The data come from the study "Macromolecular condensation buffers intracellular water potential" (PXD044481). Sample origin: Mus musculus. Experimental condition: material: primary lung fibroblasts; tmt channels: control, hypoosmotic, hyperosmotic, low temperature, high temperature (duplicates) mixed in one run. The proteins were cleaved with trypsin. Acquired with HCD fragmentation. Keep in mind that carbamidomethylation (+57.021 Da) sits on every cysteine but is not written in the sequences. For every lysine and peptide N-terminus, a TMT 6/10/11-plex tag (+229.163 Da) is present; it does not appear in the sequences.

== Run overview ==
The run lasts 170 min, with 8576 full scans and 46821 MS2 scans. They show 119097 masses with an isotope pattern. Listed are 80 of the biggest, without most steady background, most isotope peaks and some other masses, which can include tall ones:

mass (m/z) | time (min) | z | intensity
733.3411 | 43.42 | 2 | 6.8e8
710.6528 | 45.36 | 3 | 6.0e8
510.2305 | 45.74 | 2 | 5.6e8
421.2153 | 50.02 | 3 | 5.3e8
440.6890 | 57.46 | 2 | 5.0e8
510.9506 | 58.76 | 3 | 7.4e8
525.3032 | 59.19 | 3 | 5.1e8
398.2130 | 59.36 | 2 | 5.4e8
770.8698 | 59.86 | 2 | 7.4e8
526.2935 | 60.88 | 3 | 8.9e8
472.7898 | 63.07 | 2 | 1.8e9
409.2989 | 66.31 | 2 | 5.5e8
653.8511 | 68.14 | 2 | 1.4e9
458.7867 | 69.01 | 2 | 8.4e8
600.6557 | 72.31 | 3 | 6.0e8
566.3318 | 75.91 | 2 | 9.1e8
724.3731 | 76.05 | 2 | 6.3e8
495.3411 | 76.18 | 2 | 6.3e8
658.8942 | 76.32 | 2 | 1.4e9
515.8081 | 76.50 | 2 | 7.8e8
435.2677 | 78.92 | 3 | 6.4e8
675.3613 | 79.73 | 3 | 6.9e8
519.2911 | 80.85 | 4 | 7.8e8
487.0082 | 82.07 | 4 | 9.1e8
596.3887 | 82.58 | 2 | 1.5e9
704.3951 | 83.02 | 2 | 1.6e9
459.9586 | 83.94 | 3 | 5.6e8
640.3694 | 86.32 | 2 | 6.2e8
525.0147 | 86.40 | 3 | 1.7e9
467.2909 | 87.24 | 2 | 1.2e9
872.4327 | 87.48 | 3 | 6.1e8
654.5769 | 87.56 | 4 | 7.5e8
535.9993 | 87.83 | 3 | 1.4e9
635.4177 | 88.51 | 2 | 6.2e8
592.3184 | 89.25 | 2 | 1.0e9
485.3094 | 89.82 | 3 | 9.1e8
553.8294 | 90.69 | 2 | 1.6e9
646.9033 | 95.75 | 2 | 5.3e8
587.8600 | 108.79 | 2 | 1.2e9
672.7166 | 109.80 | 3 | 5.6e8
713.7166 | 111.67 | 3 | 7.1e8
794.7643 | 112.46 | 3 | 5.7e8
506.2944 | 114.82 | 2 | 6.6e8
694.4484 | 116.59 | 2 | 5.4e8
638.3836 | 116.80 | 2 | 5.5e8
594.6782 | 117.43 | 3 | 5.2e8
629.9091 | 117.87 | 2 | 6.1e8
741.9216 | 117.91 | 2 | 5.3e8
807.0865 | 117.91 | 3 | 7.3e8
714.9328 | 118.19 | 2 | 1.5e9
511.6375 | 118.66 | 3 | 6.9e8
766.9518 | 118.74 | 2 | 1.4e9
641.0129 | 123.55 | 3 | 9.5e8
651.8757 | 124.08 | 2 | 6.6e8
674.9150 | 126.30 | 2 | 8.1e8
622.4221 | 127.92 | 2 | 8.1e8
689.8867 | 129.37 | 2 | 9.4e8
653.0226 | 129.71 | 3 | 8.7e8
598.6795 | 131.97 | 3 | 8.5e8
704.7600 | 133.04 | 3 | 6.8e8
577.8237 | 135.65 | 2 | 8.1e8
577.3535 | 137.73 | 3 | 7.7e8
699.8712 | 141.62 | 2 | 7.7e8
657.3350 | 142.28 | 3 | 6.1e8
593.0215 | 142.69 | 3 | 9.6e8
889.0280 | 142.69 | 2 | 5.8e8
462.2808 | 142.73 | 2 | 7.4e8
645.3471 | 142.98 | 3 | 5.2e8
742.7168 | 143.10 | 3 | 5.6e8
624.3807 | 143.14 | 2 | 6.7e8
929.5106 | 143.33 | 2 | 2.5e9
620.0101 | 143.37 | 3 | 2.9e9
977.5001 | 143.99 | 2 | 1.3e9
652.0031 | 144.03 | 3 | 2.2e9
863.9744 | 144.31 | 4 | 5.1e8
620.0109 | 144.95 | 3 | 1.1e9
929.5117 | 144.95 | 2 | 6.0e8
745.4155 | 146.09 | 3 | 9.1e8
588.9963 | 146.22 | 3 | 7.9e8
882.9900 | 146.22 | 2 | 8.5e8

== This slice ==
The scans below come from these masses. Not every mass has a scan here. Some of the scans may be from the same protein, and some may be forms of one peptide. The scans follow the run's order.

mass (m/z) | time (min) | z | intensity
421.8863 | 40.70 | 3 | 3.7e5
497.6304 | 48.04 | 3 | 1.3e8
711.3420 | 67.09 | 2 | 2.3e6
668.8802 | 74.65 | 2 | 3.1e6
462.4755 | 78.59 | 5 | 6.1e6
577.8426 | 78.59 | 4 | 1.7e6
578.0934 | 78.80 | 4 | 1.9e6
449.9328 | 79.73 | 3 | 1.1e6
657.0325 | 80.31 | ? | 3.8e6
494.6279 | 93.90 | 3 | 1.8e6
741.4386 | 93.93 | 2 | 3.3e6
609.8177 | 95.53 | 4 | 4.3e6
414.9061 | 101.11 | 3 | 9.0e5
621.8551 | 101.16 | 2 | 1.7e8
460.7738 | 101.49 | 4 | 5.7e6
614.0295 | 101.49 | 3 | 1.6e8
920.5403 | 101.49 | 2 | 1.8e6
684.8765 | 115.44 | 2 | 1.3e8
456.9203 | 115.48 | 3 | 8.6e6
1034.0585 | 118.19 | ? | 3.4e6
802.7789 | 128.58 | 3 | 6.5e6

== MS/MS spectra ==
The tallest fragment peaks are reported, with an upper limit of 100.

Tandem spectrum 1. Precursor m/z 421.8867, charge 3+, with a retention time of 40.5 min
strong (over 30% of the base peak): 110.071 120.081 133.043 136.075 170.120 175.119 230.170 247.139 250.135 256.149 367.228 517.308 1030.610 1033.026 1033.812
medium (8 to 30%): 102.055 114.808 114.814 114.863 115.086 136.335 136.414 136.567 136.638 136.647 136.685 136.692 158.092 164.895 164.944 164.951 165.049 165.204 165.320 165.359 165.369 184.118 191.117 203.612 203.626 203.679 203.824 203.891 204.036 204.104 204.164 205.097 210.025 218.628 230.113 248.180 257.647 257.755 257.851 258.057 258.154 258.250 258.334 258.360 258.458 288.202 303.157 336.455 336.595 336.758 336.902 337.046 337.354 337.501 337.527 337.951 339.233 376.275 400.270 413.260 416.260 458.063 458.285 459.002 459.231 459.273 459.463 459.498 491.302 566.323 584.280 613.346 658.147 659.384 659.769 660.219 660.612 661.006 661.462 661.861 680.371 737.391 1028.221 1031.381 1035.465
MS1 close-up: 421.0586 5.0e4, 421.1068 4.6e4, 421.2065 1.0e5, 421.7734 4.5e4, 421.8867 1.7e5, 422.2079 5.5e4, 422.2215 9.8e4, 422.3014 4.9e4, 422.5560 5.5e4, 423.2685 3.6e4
Labelled peaks:
  175.119 y1
  288.202 y2
  416.260 y3
  517.308 y4
  680.371 y5
  737.391 y6
  367.228 b1
  184.118 b1 2+
  584.280 b3
  158.092 y1-NH3
  339.233 a1
  110.071 imm. H
  133.043 imm. C(cam)
  136.075 imm. Y
  230.170 cleaved tag
Best match: HCGYTQLR
How sure: 99%
Protein: Ubiquitin carboxyl-terminal hydrolase 54 (Usp54, Q8BL06)

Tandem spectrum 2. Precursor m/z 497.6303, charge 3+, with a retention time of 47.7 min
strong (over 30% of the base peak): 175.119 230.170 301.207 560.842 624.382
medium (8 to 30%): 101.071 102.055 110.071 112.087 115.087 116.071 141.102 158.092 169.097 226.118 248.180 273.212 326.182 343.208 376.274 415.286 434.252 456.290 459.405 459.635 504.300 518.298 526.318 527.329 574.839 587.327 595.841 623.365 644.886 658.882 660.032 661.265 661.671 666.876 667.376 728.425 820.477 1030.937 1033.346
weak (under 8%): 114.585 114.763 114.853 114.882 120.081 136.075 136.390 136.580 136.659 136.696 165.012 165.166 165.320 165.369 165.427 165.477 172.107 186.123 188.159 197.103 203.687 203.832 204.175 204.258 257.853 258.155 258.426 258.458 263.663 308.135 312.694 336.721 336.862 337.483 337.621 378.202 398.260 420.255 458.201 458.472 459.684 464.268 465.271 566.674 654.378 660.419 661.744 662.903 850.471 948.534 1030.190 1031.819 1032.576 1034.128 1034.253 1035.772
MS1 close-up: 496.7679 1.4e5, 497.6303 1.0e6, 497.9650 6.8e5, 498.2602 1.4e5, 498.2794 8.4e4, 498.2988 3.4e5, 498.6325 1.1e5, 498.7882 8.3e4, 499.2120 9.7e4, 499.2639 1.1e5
Labelled peaks:
  175.119 y1
  343.208 y3
  172.107 y3 2+
  456.290 y4
  527.329 y5
  624.382 y6
  312.694 y6 2+
  595.841 y11 2+
  301.207 b1
  398.260 b2
  526.318 b3
  654.378 b4
  434.252 b6 2+
  518.298 b8 2+
  574.839 b9 2+
  623.365 b10 2+
  658.882 b11 2+
  158.092 y1-NH3
  326.182 y3-NH3
  820.477 y8-NH3
  948.534 y9-NH3
  587.327 y11-NH3 2+
  850.471 b6-NH3
  273.212 a1
  141.102 internal-PA-CO
  169.097 internal-PA
  226.118 internal-PQ
  101.071 imm. Q
  112.087 imm. R-NH3
  230.170 cleaved tag
Best match: APQQGRPALPAR
How sure: 99%
Protein: Rho-related GTP-binding protein RhoU (Rhou, Q9EQT3)

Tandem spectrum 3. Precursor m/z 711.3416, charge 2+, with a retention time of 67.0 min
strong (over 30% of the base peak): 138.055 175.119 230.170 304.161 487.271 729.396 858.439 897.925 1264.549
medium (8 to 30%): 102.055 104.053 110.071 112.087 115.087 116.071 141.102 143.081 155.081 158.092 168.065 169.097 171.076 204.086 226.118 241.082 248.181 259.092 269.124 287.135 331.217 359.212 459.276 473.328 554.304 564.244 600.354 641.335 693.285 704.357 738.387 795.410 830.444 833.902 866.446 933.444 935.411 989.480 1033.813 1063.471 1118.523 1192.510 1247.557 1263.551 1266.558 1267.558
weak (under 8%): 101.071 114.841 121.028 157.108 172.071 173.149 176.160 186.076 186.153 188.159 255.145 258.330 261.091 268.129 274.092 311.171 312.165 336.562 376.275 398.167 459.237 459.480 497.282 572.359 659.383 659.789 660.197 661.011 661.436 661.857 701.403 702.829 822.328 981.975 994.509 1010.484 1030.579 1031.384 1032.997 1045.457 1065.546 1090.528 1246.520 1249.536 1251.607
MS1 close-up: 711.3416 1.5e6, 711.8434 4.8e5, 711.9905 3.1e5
Labelled peaks:
  175.119 y1
  304.161 y2
  564.244 y4
  693.285 y5
  822.328 y6
  935.411 y7
  1063.471 y8
  359.212 b1
  487.271 b2
  600.354 b3
  729.396 b4
  858.439 b5
  989.480 b6
  1118.523 b7
  1247.557 b8
  157.108 y1-H2O
  158.092 y1-NH3
  287.135 y2-NH3
  1045.457 y8-H2O
  331.217 a1
  459.276 a2
  572.359 a3
  701.403 a4
  830.444 a5
  1090.528 a7
  702.829 prec-NH3 2+
  101.071 imm. Q
  102.055 imm. E
  104.053 imm. M
  112.087 imm. R-NH3
  230.170 cleaved tag
Best match: EQLEEMEER
How sure: 99%
Protein: Syncoilin (Sync, Q9EPM5)

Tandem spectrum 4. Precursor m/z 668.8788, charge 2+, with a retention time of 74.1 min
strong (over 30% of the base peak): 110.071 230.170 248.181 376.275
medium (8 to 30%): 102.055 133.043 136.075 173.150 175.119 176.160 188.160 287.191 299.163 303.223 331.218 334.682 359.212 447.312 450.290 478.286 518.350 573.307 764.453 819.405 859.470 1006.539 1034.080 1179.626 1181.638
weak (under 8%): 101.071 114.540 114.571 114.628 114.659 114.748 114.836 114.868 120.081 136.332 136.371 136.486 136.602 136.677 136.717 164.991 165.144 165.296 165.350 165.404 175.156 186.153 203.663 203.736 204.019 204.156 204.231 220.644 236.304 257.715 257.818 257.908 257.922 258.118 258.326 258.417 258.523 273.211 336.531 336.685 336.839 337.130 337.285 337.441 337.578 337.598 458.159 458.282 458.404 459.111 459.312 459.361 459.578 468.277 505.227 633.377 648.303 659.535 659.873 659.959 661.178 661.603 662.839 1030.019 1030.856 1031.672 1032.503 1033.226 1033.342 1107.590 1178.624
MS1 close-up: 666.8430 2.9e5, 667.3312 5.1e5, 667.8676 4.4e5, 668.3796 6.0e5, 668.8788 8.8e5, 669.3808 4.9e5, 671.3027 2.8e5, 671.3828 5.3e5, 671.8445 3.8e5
Labelled peaks:
  376.275 y1
  447.312 y2
  518.350 y3
  633.377 y4
  859.470 y6
  1006.539 y7
  331.218 b1
  478.286 b2
  819.405 b5
  303.223 a1
  450.290 a2
  659.873 prec-H2O 2+
  102.055 imm. E
  120.081 imm. F
  230.170 cleaved tag
Best match: TFPEDAAK
How sure: 99%
Protein: Ubiquitin carboxyl-terminal hydrolase 54 (Usp54, Q8BL06)

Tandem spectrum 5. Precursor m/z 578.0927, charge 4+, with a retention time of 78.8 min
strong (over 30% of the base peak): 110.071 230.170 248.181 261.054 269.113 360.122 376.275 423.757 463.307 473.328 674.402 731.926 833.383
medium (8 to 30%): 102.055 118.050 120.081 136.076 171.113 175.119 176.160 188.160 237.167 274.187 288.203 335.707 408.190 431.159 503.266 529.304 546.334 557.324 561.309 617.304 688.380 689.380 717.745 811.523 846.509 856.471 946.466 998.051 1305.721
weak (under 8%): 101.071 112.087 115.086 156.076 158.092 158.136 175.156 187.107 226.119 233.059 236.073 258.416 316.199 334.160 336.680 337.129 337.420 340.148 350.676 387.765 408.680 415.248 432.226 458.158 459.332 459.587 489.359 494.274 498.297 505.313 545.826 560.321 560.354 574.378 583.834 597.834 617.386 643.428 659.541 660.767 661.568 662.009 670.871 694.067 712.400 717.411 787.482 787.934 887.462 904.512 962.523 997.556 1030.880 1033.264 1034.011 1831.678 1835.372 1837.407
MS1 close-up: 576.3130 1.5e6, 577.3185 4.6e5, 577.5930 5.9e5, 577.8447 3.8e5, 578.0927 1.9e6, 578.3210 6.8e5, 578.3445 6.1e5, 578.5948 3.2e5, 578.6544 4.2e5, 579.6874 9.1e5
Labelled peaks:
  376.275 y1
  473.328 y2
  237.167 y2 2+
  643.428 y4
  811.523 y6
  731.926 y11 2+
  846.509 b4
  423.757 b4 2+
  529.304 b6 2+
  597.834 b7 2+
  415.248 b4-NH3 2+
  226.119 internal-PAG
  110.071 imm. H
  112.087 imm. R-NH3
  120.081 imm. F
  230.170 cleaved tag
Best match: SGKDPNHFRPAGLPK at M+1
How sure: 99%
Protein: Serum amyloid A-3 protein (Saa3, P04918)

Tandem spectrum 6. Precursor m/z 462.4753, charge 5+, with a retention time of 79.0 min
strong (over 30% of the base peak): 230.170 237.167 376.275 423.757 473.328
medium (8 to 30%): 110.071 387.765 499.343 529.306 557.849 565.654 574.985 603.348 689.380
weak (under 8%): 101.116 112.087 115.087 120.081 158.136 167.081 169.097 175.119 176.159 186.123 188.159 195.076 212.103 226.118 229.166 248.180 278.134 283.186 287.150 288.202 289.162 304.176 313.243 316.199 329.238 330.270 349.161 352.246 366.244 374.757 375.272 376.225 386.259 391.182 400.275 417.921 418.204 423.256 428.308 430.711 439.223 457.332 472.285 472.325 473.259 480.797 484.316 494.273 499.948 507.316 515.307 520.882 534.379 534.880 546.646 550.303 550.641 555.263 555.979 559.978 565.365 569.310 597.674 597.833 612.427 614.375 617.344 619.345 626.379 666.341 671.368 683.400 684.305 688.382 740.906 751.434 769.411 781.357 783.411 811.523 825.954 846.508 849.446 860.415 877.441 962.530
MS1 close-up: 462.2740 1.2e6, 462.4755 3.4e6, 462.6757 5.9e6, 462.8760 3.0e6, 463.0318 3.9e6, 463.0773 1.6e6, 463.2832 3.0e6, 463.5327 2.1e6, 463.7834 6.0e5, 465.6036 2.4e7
Labelled peaks:
  376.275 y1
  473.328 y2
  237.167 y2 2+
  811.523 y6
  484.316 y7 2+
  557.849 y8 2+
  626.379 y9 2+
  417.921 y9 3+
  683.400 y10 2+
  366.244 b3 2+
  846.508 b4
  423.757 b4 2+
  472.285 b5 2+
  529.306 b6 2+
  597.833 b7 2+
  671.368 b8 2+
  499.948 b9 3+
  555.979 b11 3+
  574.985 b12 3+
  740.906 b9-NH3 2+
  169.097 internal-PA
  212.103 internal-PN
  226.118 internal-PAG
  304.176 internal-FR
  349.161 internal-PNH
  110.071 imm. H
  112.087 imm. R-NH3
  120.081 imm. F
  230.170 cleaved tag
Best match: SGKDPNHFRPAGLPK
How sure: 99%
Protein: Serum amyloid A-3 protein (Saa3, P04918)
Probably co-isolated: VAVLVKPEHENR (4+), giving y1 175.119, y2 289.162, b2 400.275, y3 418.204, b3 499.343, y4 555.263, b4 612.427, y5 684.305, y6 781.357

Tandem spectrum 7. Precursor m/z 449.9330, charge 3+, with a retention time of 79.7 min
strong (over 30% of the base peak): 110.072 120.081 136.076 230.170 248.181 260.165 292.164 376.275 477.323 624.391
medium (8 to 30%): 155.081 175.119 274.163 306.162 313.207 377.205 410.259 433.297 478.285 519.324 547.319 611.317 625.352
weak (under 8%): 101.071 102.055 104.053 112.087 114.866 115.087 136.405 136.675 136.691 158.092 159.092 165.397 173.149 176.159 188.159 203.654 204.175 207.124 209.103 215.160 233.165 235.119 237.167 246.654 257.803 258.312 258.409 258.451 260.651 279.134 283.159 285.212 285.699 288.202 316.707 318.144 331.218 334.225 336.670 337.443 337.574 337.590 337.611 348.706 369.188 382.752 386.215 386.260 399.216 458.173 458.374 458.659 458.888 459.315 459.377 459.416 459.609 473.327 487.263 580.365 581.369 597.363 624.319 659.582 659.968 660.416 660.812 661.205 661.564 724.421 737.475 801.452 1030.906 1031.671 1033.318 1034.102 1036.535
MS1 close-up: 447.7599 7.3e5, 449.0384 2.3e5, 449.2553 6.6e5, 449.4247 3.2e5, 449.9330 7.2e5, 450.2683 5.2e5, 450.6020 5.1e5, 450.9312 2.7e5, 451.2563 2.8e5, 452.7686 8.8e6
Labelled peaks:
  376.275 y1
  477.323 y2
  624.391 y3
  737.475 y4
  377.205 b1
  611.317 b3
  306.162 b3 2+
  459.315 y2-H2O
  410.259 b2-CH4SO
  547.319 b3-CH4SO
  104.053 imm. M
  110.072 imm. H
  120.081 imm. F
  230.170 cleaved tag
Best match: M(+15.99)PHLFTK
How sure: 95%
Protein: Proteasome adapter and scaffold protein ECM29 (Ecpas, Q6PDI5)

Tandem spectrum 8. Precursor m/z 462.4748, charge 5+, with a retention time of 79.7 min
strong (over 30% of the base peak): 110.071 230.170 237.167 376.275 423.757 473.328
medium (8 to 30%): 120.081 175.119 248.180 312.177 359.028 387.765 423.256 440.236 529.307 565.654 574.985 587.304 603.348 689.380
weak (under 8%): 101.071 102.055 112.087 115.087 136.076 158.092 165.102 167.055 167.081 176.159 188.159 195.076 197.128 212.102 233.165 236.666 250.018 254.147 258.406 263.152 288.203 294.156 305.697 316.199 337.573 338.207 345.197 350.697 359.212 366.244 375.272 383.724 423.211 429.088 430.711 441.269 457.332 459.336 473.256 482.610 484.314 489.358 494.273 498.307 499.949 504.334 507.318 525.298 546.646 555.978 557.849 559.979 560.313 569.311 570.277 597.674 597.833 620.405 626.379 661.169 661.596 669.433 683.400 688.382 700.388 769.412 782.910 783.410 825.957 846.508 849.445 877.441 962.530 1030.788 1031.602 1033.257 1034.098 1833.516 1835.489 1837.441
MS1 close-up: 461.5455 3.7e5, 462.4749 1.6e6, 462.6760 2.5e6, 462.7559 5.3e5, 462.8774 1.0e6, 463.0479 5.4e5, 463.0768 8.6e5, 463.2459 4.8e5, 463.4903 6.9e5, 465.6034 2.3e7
Same precursor as scan 6. Recurring here: scan 6's b12 3+, y1, y2, y2 2+, y7 2+, y8 2+, y9 2+ and y10 2+.
Labelled peaks:
  376.275 y1
  473.328 y2
  237.167 y2 2+
  484.314 y7 2+
  557.849 y8 2+
  626.379 y9 2+
  683.400 y10 2+
  366.244 b3 2+
  846.508 b4
  423.757 b4 2+
  529.307 b6 2+
  597.833 b7 2+
  499.949 b9 3+
  555.978 b11 3+
  574.985 b12 3+
  212.102 internal-PN
  110.071 imm. H
  112.087 imm. R-NH3
  120.081 imm. F
  230.170 cleaved tag
Best match: SGKDPNHFRPAGLPK
How sure: 99%
Protein: Serum amyloid A-3 protein (Saa3, P04918)

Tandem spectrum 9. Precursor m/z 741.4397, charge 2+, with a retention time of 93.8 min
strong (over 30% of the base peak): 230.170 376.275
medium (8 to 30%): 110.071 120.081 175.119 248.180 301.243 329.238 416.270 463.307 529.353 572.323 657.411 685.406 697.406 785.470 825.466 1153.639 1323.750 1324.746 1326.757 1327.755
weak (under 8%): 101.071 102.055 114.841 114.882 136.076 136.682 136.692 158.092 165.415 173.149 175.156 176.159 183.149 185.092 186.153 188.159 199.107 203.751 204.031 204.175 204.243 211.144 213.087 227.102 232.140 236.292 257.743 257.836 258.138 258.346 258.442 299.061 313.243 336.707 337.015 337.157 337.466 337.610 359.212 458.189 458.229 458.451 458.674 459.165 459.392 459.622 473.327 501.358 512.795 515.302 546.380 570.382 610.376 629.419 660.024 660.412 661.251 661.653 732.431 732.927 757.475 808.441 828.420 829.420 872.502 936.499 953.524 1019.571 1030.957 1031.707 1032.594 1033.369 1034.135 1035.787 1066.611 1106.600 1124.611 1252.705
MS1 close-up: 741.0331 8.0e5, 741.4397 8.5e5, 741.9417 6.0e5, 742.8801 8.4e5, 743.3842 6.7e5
Labelled peaks:
  376.275 y1
  463.307 y2
  610.376 y3
  697.406 y4
  825.466 y5
  953.524 y6
  1066.611 y7
  1153.639 y8
  329.238 b1
  416.270 b2
  529.353 b3
  657.411 b4
  785.470 b5
  872.502 b6
  1019.571 b7
  1106.600 b8
  808.441 y5-NH3
  936.499 y6-NH3
  301.243 a1
  501.358 a3
  629.419 a4
  757.475 a5
  732.431 prec-H2O 2+
  732.927 prec-NH3 2+
  101.071 imm. Q
  120.081 imm. F
  230.170 cleaved tag
Best match: VSLQQSFSK
How sure: 99%
Protein: Disco-interacting protein 2 homolog B (Dip2b, Q3UH60)

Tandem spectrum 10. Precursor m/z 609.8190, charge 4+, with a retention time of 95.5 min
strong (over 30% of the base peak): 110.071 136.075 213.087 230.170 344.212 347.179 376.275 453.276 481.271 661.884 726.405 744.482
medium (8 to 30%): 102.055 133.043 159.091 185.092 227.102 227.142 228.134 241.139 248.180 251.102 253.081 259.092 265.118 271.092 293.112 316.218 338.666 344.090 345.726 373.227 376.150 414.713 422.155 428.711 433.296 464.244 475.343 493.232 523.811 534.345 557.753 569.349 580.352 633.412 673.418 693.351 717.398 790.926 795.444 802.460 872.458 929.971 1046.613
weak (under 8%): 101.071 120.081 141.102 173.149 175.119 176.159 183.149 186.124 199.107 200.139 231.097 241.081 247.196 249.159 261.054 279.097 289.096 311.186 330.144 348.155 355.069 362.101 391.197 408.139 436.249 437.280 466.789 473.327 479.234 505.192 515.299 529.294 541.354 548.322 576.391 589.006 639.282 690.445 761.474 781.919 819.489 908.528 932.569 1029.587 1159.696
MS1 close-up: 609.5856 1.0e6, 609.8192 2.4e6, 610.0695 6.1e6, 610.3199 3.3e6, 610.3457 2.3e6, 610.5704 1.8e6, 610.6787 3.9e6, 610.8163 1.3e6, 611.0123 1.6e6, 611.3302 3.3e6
Labelled peaks:
  376.275 y1
  690.445 y4
  345.726 y4 2+
  819.489 y5
  932.569 y6
  466.789 y6 2+
  1046.613 y7
  523.811 y7 2+
  1159.696 y8
  580.352 y8 2+
  661.884 y9 2+
  726.405 y10 2+
  790.926 y11 2+
  872.458 y12 2+
  929.971 y13 2+
  344.212 b1
  481.271 b2
  241.139 b2 2+
  693.351 b4
  347.179 b4 2+
  428.711 b5 2+
  493.232 b6 2+
  557.753 b7 2+
  639.282 b8 2+
  673.418 y4-NH3
  802.460 y5-NH3
  1029.587 y7-NH3
  515.299 y7-NH3 2+
  717.398 y10-H2O 2+
  781.919 y11-H2O 2+
  464.244 b2-NH3
  338.666 b4-NH3 2+
  316.218 a1
  453.276 a2
  185.092 internal-PD-CO
  200.139 internal-IN-CO
  213.087 internal-PD
  228.134 internal-IN
  231.097 internal-EE-CO
  241.081 internal-EE-H2O
  251.102 internal-DY-CO
  259.092 internal-EE
  265.118 internal-YE-CO
  279.097 internal-DY
  293.112 internal-YE
  376.150 internal-PDY
  391.197 internal-YIN
  408.139 internal-DYE
  422.155 internal-YEE
  505.192 internal-PDYE
  102.055 imm. E
  110.071 imm. H
  136.075 imm. Y
  230.170 cleaved tag
Best match: NHPDYEEYINLEGTRK
How sure: 99%
Protein: Rho GTPase-activating protein 5 (Arhgap5, P97393)

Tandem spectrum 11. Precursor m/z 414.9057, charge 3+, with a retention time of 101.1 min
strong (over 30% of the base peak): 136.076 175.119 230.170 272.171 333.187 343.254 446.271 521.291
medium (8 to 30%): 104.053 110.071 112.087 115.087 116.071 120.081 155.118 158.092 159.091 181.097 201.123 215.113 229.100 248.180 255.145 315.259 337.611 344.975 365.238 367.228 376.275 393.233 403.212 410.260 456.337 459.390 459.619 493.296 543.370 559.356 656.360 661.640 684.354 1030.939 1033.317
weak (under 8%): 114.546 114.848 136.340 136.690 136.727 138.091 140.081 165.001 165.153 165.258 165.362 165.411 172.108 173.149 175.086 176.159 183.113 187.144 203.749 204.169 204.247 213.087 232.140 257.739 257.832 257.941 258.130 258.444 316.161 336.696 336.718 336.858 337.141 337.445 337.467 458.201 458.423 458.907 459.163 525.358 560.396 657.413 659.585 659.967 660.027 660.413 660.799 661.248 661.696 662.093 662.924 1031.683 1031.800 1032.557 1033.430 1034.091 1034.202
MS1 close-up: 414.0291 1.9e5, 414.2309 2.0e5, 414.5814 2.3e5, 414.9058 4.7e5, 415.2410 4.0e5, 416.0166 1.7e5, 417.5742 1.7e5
Labelled peaks:
  175.119 y1
  232.140 y2
  333.187 y3
  446.271 y4
  559.356 y5
  393.233 b1
  521.291 b2
  684.354 b3
  158.092 y1-NH3
  215.113 y2-NH3
  316.161 y3-NH3
  365.238 a1
  493.296 a2
  656.360 a3
  112.087 imm. R-NH3
  136.076 imm. Y
  230.170 cleaved tag
Best match: YQYLLTGR
How sure: 99%
Protein: Metalloproteinase inhibitor 3 (Timp3, P39876)

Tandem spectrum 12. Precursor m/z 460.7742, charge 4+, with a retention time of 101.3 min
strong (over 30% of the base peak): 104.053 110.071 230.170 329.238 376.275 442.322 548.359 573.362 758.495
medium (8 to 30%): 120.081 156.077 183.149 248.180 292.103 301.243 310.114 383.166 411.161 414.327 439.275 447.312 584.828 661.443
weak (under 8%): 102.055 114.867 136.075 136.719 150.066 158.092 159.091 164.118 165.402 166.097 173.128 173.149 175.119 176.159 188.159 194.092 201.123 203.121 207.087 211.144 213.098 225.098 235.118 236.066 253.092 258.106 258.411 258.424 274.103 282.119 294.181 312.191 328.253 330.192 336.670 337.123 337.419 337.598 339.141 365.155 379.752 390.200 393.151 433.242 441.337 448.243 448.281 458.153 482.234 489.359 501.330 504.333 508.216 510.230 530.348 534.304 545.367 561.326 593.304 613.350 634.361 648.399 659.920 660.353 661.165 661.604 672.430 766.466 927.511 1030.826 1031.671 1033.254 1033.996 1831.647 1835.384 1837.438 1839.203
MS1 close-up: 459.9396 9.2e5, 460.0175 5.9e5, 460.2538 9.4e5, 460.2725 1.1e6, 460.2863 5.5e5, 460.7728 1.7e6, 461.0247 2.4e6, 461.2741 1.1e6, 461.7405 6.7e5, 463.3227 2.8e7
Labelled peaks:
  376.275 y1
  447.312 y2
  548.359 y3
  661.443 y4
  758.495 y5
  379.752 y5 2+
  448.281 y6 2+
  534.304 y8 2+
  584.828 y9 2+
  634.361 y10 2+
  329.238 b1
  442.322 b2
  573.362 b3
  672.430 b4
  530.348 y3-H2O
  439.275 y6-H2O 2+
  927.511 b7-H2O
  301.243 a1
  414.327 a2
  545.367 a3
  173.128 internal-VT-CO
  183.149 internal-PI-CO
  201.123 internal-VT
  211.144 internal-PI
  225.098 internal-DH-CO
  235.118 internal-HP
  253.092 internal-DH
  274.103 internal-TGD
  294.181 internal-PIT-H2O
  310.114 internal-GDH
  312.191 internal-PIT
  411.161 internal-TGDH
  104.053 imm. M
  110.071 imm. H
  230.170 cleaved tag
Best match: VIMVTGDHPITAK
How sure: 99%
Protein: Sodium/potassium-transporting ATPase subunit alpha-1 (Atp1a1, Q8VDN2) (or a close relative)

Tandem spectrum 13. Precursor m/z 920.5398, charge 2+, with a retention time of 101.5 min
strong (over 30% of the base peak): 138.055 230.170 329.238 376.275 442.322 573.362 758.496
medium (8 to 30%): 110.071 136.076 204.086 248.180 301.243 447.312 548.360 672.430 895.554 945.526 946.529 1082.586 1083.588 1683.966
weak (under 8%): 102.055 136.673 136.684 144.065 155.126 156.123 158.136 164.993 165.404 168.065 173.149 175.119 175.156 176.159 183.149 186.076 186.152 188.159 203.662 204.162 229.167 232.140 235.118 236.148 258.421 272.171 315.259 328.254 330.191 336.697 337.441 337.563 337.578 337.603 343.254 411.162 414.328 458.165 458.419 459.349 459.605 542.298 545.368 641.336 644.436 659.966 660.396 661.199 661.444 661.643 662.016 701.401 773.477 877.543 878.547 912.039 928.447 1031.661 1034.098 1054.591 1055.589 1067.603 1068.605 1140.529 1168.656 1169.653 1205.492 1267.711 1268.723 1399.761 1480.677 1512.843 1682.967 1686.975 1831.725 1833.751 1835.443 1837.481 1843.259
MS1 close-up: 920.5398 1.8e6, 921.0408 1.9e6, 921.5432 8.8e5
The same neutral mass as scan 12, at another charge and at about the same time. The peaks in common include scan 12's b2, b3, b4, y1, y2, y3, y4 and y5.
Labelled peaks:
  376.275 y1
  447.312 y2
  548.360 y3
  661.444 y4
  758.496 y5
  895.554 y6
  1067.603 y8
  1168.656 y9
  1267.711 y10
  329.238 b1
  442.322 b2
  573.362 b3
  672.430 b4
  773.477 b5
  945.526 b7
  1082.586 b8
  877.543 y6-H2O
  301.243 a1
  414.328 a2
  545.368 a3
  644.436 a4
  1054.591 a8
  235.118 internal-HP
  411.162 internal-TGDH
  110.071 imm. H
  230.170 cleaved tag
  946.529 b7 13C
  1055.589 a8 13C
  1169.653 y9 13C
  1268.723 y10 13C
Best match: VIMVTGDHPITAK
How sure: 99%
Protein: Sodium/potassium-transporting ATPase subunit alpha-1 (Atp1a1, Q8VDN2) (or a close relative)

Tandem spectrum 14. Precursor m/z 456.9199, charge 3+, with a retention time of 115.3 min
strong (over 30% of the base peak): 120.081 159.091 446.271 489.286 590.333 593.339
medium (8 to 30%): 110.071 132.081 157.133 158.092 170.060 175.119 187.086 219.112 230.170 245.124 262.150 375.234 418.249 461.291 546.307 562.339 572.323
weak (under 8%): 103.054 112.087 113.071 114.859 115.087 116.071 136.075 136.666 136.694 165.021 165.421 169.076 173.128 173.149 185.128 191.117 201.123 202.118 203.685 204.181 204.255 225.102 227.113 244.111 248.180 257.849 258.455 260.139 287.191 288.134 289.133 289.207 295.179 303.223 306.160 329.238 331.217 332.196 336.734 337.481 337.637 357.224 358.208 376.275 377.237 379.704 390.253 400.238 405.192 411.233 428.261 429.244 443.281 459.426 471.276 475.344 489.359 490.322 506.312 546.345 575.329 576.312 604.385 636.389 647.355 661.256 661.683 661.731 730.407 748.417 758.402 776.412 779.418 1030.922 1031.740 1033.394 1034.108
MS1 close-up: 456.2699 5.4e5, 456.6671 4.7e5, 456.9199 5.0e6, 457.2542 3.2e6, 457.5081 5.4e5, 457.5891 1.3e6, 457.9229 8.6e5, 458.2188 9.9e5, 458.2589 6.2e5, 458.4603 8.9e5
Labelled peaks:
  175.119 y1
  262.150 y2
  375.234 y3
  446.271 y4
  593.339 y5
  779.418 y6
  331.217 b1
  418.249 b2
  489.286 b3
  590.333 b4
  776.412 b5
  158.092 y1-NH3
  245.124 y2-NH3
  357.224 y3-H2O
  358.208 y3-NH3
  428.261 y4-H2O
  429.244 y4-NH3
  575.329 y5-H2O
  576.312 y5-NH3
  400.238 b2-H2O
  471.276 b3-H2O
  572.323 b4-H2O
  758.402 b5-H2O
  303.223 a1
  390.253 a2
  461.291 a3
  562.339 a4
  748.417 a5
  157.133 internal-AL-CO
  173.128 internal-LS-CO
  185.128 internal-AL
  191.117 internal-FA-CO
  201.123 internal-LS
  219.112 internal-FA
  260.139 internal-TW-CO
  288.134 internal-TW
  332.196 internal-FAL
  405.192 internal-WFA
  112.087 imm. R-NH3
  120.081 imm. F
  159.091 imm. W
  230.170 cleaved tag
Best match: TSATWFALSR
How sure: 99%
Protein: Sodium/potassium-transporting ATPase subunit alpha-1 (Atp1a1, Q8VDN2)

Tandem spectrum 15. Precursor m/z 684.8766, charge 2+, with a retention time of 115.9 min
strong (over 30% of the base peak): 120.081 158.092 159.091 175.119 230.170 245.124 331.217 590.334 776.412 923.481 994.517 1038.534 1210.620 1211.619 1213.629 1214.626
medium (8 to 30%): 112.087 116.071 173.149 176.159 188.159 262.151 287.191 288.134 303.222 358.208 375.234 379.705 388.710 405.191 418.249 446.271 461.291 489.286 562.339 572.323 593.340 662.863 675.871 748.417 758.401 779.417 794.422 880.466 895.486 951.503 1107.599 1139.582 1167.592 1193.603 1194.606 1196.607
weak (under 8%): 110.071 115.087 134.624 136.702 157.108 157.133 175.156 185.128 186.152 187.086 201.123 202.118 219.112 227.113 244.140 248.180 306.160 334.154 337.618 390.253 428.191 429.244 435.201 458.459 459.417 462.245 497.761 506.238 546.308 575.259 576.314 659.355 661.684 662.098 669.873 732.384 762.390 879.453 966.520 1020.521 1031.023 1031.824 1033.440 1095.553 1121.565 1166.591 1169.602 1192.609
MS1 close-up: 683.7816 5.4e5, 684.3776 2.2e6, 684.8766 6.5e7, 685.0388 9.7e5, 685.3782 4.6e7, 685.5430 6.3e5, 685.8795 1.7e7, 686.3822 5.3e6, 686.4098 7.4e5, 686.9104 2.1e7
Same neutral mass as scan 14, at another charge. The peaks in common include scan 14's b4, b5, y1, y2, y3, y4, y5 and y6.
Labelled peaks:
  175.119 y1
  262.151 y2
  375.234 y3
  446.271 y4
  593.340 y5
  779.417 y6
  880.466 y7
  951.503 y8
  1038.534 y9
  331.217 b1
  418.249 b2
  489.286 b3
  590.334 b4
  776.412 b5
  923.481 b6
  994.517 b7
  1107.599 b8
  157.108 y1-H2O
  158.092 y1-NH3
  244.140 y2-H2O
  245.124 y2-NH3
  358.208 y3-NH3
  429.244 y4-NH3
  576.314 y5-NH3
  762.390 y6-NH3
  1020.521 y9-H2O
  572.323 b4-H2O
  758.401 b5-H2O
  303.222 a1
  390.253 a2
  461.291 a3
  562.339 a4
  748.417 a5
  895.486 a6
  966.520 a7
  675.871 prec-H2O 2+
  157.133 internal-AL-CO
  185.128 internal-AL
  201.123 internal-LS
  219.112 internal-FA
  288.134 internal-TW
  306.160 internal-WF-CO
  334.154 internal-WF
  405.191 internal-WFA
  435.201 internal-TWF
  506.238 internal-ATWF
  112.087 imm. R-NH3
  120.081 imm. F
  159.091 imm. W
  230.170 cleaved tag
Best match: TSATWFALSR
How sure: 99%
Protein: Sodium/potassium-transporting ATPase subunit alpha-1 (Atp1a1, Q8VDN2)

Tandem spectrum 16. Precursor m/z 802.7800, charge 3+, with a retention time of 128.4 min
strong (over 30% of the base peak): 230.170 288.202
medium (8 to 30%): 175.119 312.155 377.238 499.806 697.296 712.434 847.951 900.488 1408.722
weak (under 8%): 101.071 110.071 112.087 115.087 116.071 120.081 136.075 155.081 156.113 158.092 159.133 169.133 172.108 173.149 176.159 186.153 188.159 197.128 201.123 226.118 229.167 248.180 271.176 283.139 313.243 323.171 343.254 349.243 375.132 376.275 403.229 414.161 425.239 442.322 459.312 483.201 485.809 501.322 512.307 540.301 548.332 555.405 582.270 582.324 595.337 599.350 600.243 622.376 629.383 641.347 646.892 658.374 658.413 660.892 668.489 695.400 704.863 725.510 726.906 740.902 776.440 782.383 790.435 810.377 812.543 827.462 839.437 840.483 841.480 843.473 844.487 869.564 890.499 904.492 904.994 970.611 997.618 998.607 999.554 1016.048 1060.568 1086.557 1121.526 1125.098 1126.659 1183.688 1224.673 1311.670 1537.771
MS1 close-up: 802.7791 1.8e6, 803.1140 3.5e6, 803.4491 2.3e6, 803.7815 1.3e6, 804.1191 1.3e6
Labelled peaks:
  175.119 y1
  288.202 y2
  403.229 y3
  599.350 y5
  712.434 y6
  827.462 y7
  1086.557 y9
  1311.670 y11
  1408.722 y12
  704.863 y12 2+
  377.238 b1
  540.301 b2
  641.347 b3
  998.607 b4
  499.806 b4 2+
  548.332 b5 2+
  660.892 b7 2+
  740.902 b8 2+
  790.435 b9 2+
  847.951 b10 2+
  904.492 b11 2+
  158.092 y1-NH3
  271.176 y2-NH3
  582.324 y5-NH3
  695.400 y6-NH3
  839.437 b10-NH3 2+
  349.243 a1
  512.307 a2
  970.611 a4
  169.133 internal-PV-CO
  197.128 internal-PV
  226.118 internal-PQ
  312.155 internal-PVD
  323.171 internal-PPQ
  375.132 internal-CVD
  425.239 internal-VDIP
  459.312 internal-TK
  483.201 internal-PPQC
  582.270 internal-PPQCV
  600.243 internal-PQCVD
  622.376 internal-YTK
  697.296 internal-PPQCVD
  101.071 imm. Q
  112.087 imm. R-NH3
  120.081 imm. F
  136.075 imm. Y
  230.170 cleaved tag
  904.994 b11 2+ 13C
Best match: FYTKPPQCVDIPVDLR
How sure: 99%
Protein: Secreted frizzled-related protein 1 (Sfrp1, Q8C4U3)
Probably co-isolated: LVILGSGQEGPQVGPSAAQTLR (3+), giving b2 442.322, b3 555.405, b4 668.489, b5 725.510, b6 812.543, y8 843.473, b7 869.564, y9 900.488, b8 997.618, y10 999.554, b9 1126.659, b10 1183.688, y12 1224.673

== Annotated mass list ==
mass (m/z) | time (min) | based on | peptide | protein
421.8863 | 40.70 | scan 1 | HCGYTQLR | Usp54
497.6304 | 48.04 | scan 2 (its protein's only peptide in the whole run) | APQQGRPALPAR | Rhou (rests on one peptide)
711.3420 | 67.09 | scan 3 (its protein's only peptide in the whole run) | EQLEEMEER | Sync (rests on one peptide)
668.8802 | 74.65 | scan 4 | TFPEDAAK | Usp54
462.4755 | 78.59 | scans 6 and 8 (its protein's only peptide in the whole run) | SGKDPNHFRPAGLPK | Saa3 (rests on one peptide)
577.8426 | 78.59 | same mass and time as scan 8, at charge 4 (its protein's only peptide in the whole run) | SGKDPNHFRPAGLPK | Saa3 (rests on one peptide)
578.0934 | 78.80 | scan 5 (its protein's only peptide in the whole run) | SGKDPNHFRPAGLPK at M+1 | Saa3 (rests on one peptide)
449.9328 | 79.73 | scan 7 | M(+15.99)PHLFTK | Ecpas
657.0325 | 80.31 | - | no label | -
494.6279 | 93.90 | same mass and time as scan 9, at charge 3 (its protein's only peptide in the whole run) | VSLQQSFSK | Dip2b (rests on one peptide)
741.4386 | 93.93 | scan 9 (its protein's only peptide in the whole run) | VSLQQSFSK | Dip2b (rests on one peptide)
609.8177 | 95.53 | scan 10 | NHPDYEEYINLEGTRK | Arhgap5
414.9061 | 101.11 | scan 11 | YQYLLTGR | Timp3
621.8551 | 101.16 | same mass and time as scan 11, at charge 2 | YQYLLTGR | Timp3
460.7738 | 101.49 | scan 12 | VIMVTGDHPITAK | Atp1a1 (or a close relative)
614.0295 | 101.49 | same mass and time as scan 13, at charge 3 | VIMVTGDHPITAK | Atp1a1 (or a close relative)
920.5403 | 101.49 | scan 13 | VIMVTGDHPITAK | Atp1a1 (or a close relative)
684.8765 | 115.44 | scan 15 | TSATWFALSR | Atp1a1
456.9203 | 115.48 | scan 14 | TSATWFALSR | Atp1a1
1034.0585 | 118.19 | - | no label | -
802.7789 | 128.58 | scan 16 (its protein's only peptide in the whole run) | FYTKPPQCVDIPVDLR | Sfrp1 (rests on one peptide)

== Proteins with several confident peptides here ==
- Scans 1 and 4: 2 peptides of Ubiquitin carboxyl-terminal hydrolase 54 (Usp54, Q8BL06). These scans cover residues 538-553 of its 1588 residues.
- Scans 12, 13, 14 and 15: 2 peptides of Sodium/potassium-transporting ATPase subunit alpha-1 (Atp1a1, Q8VDN2). These scans cover residues 414-423 and 613-625 of its 1023 residues. 1 of the peptides could also come from a close relative.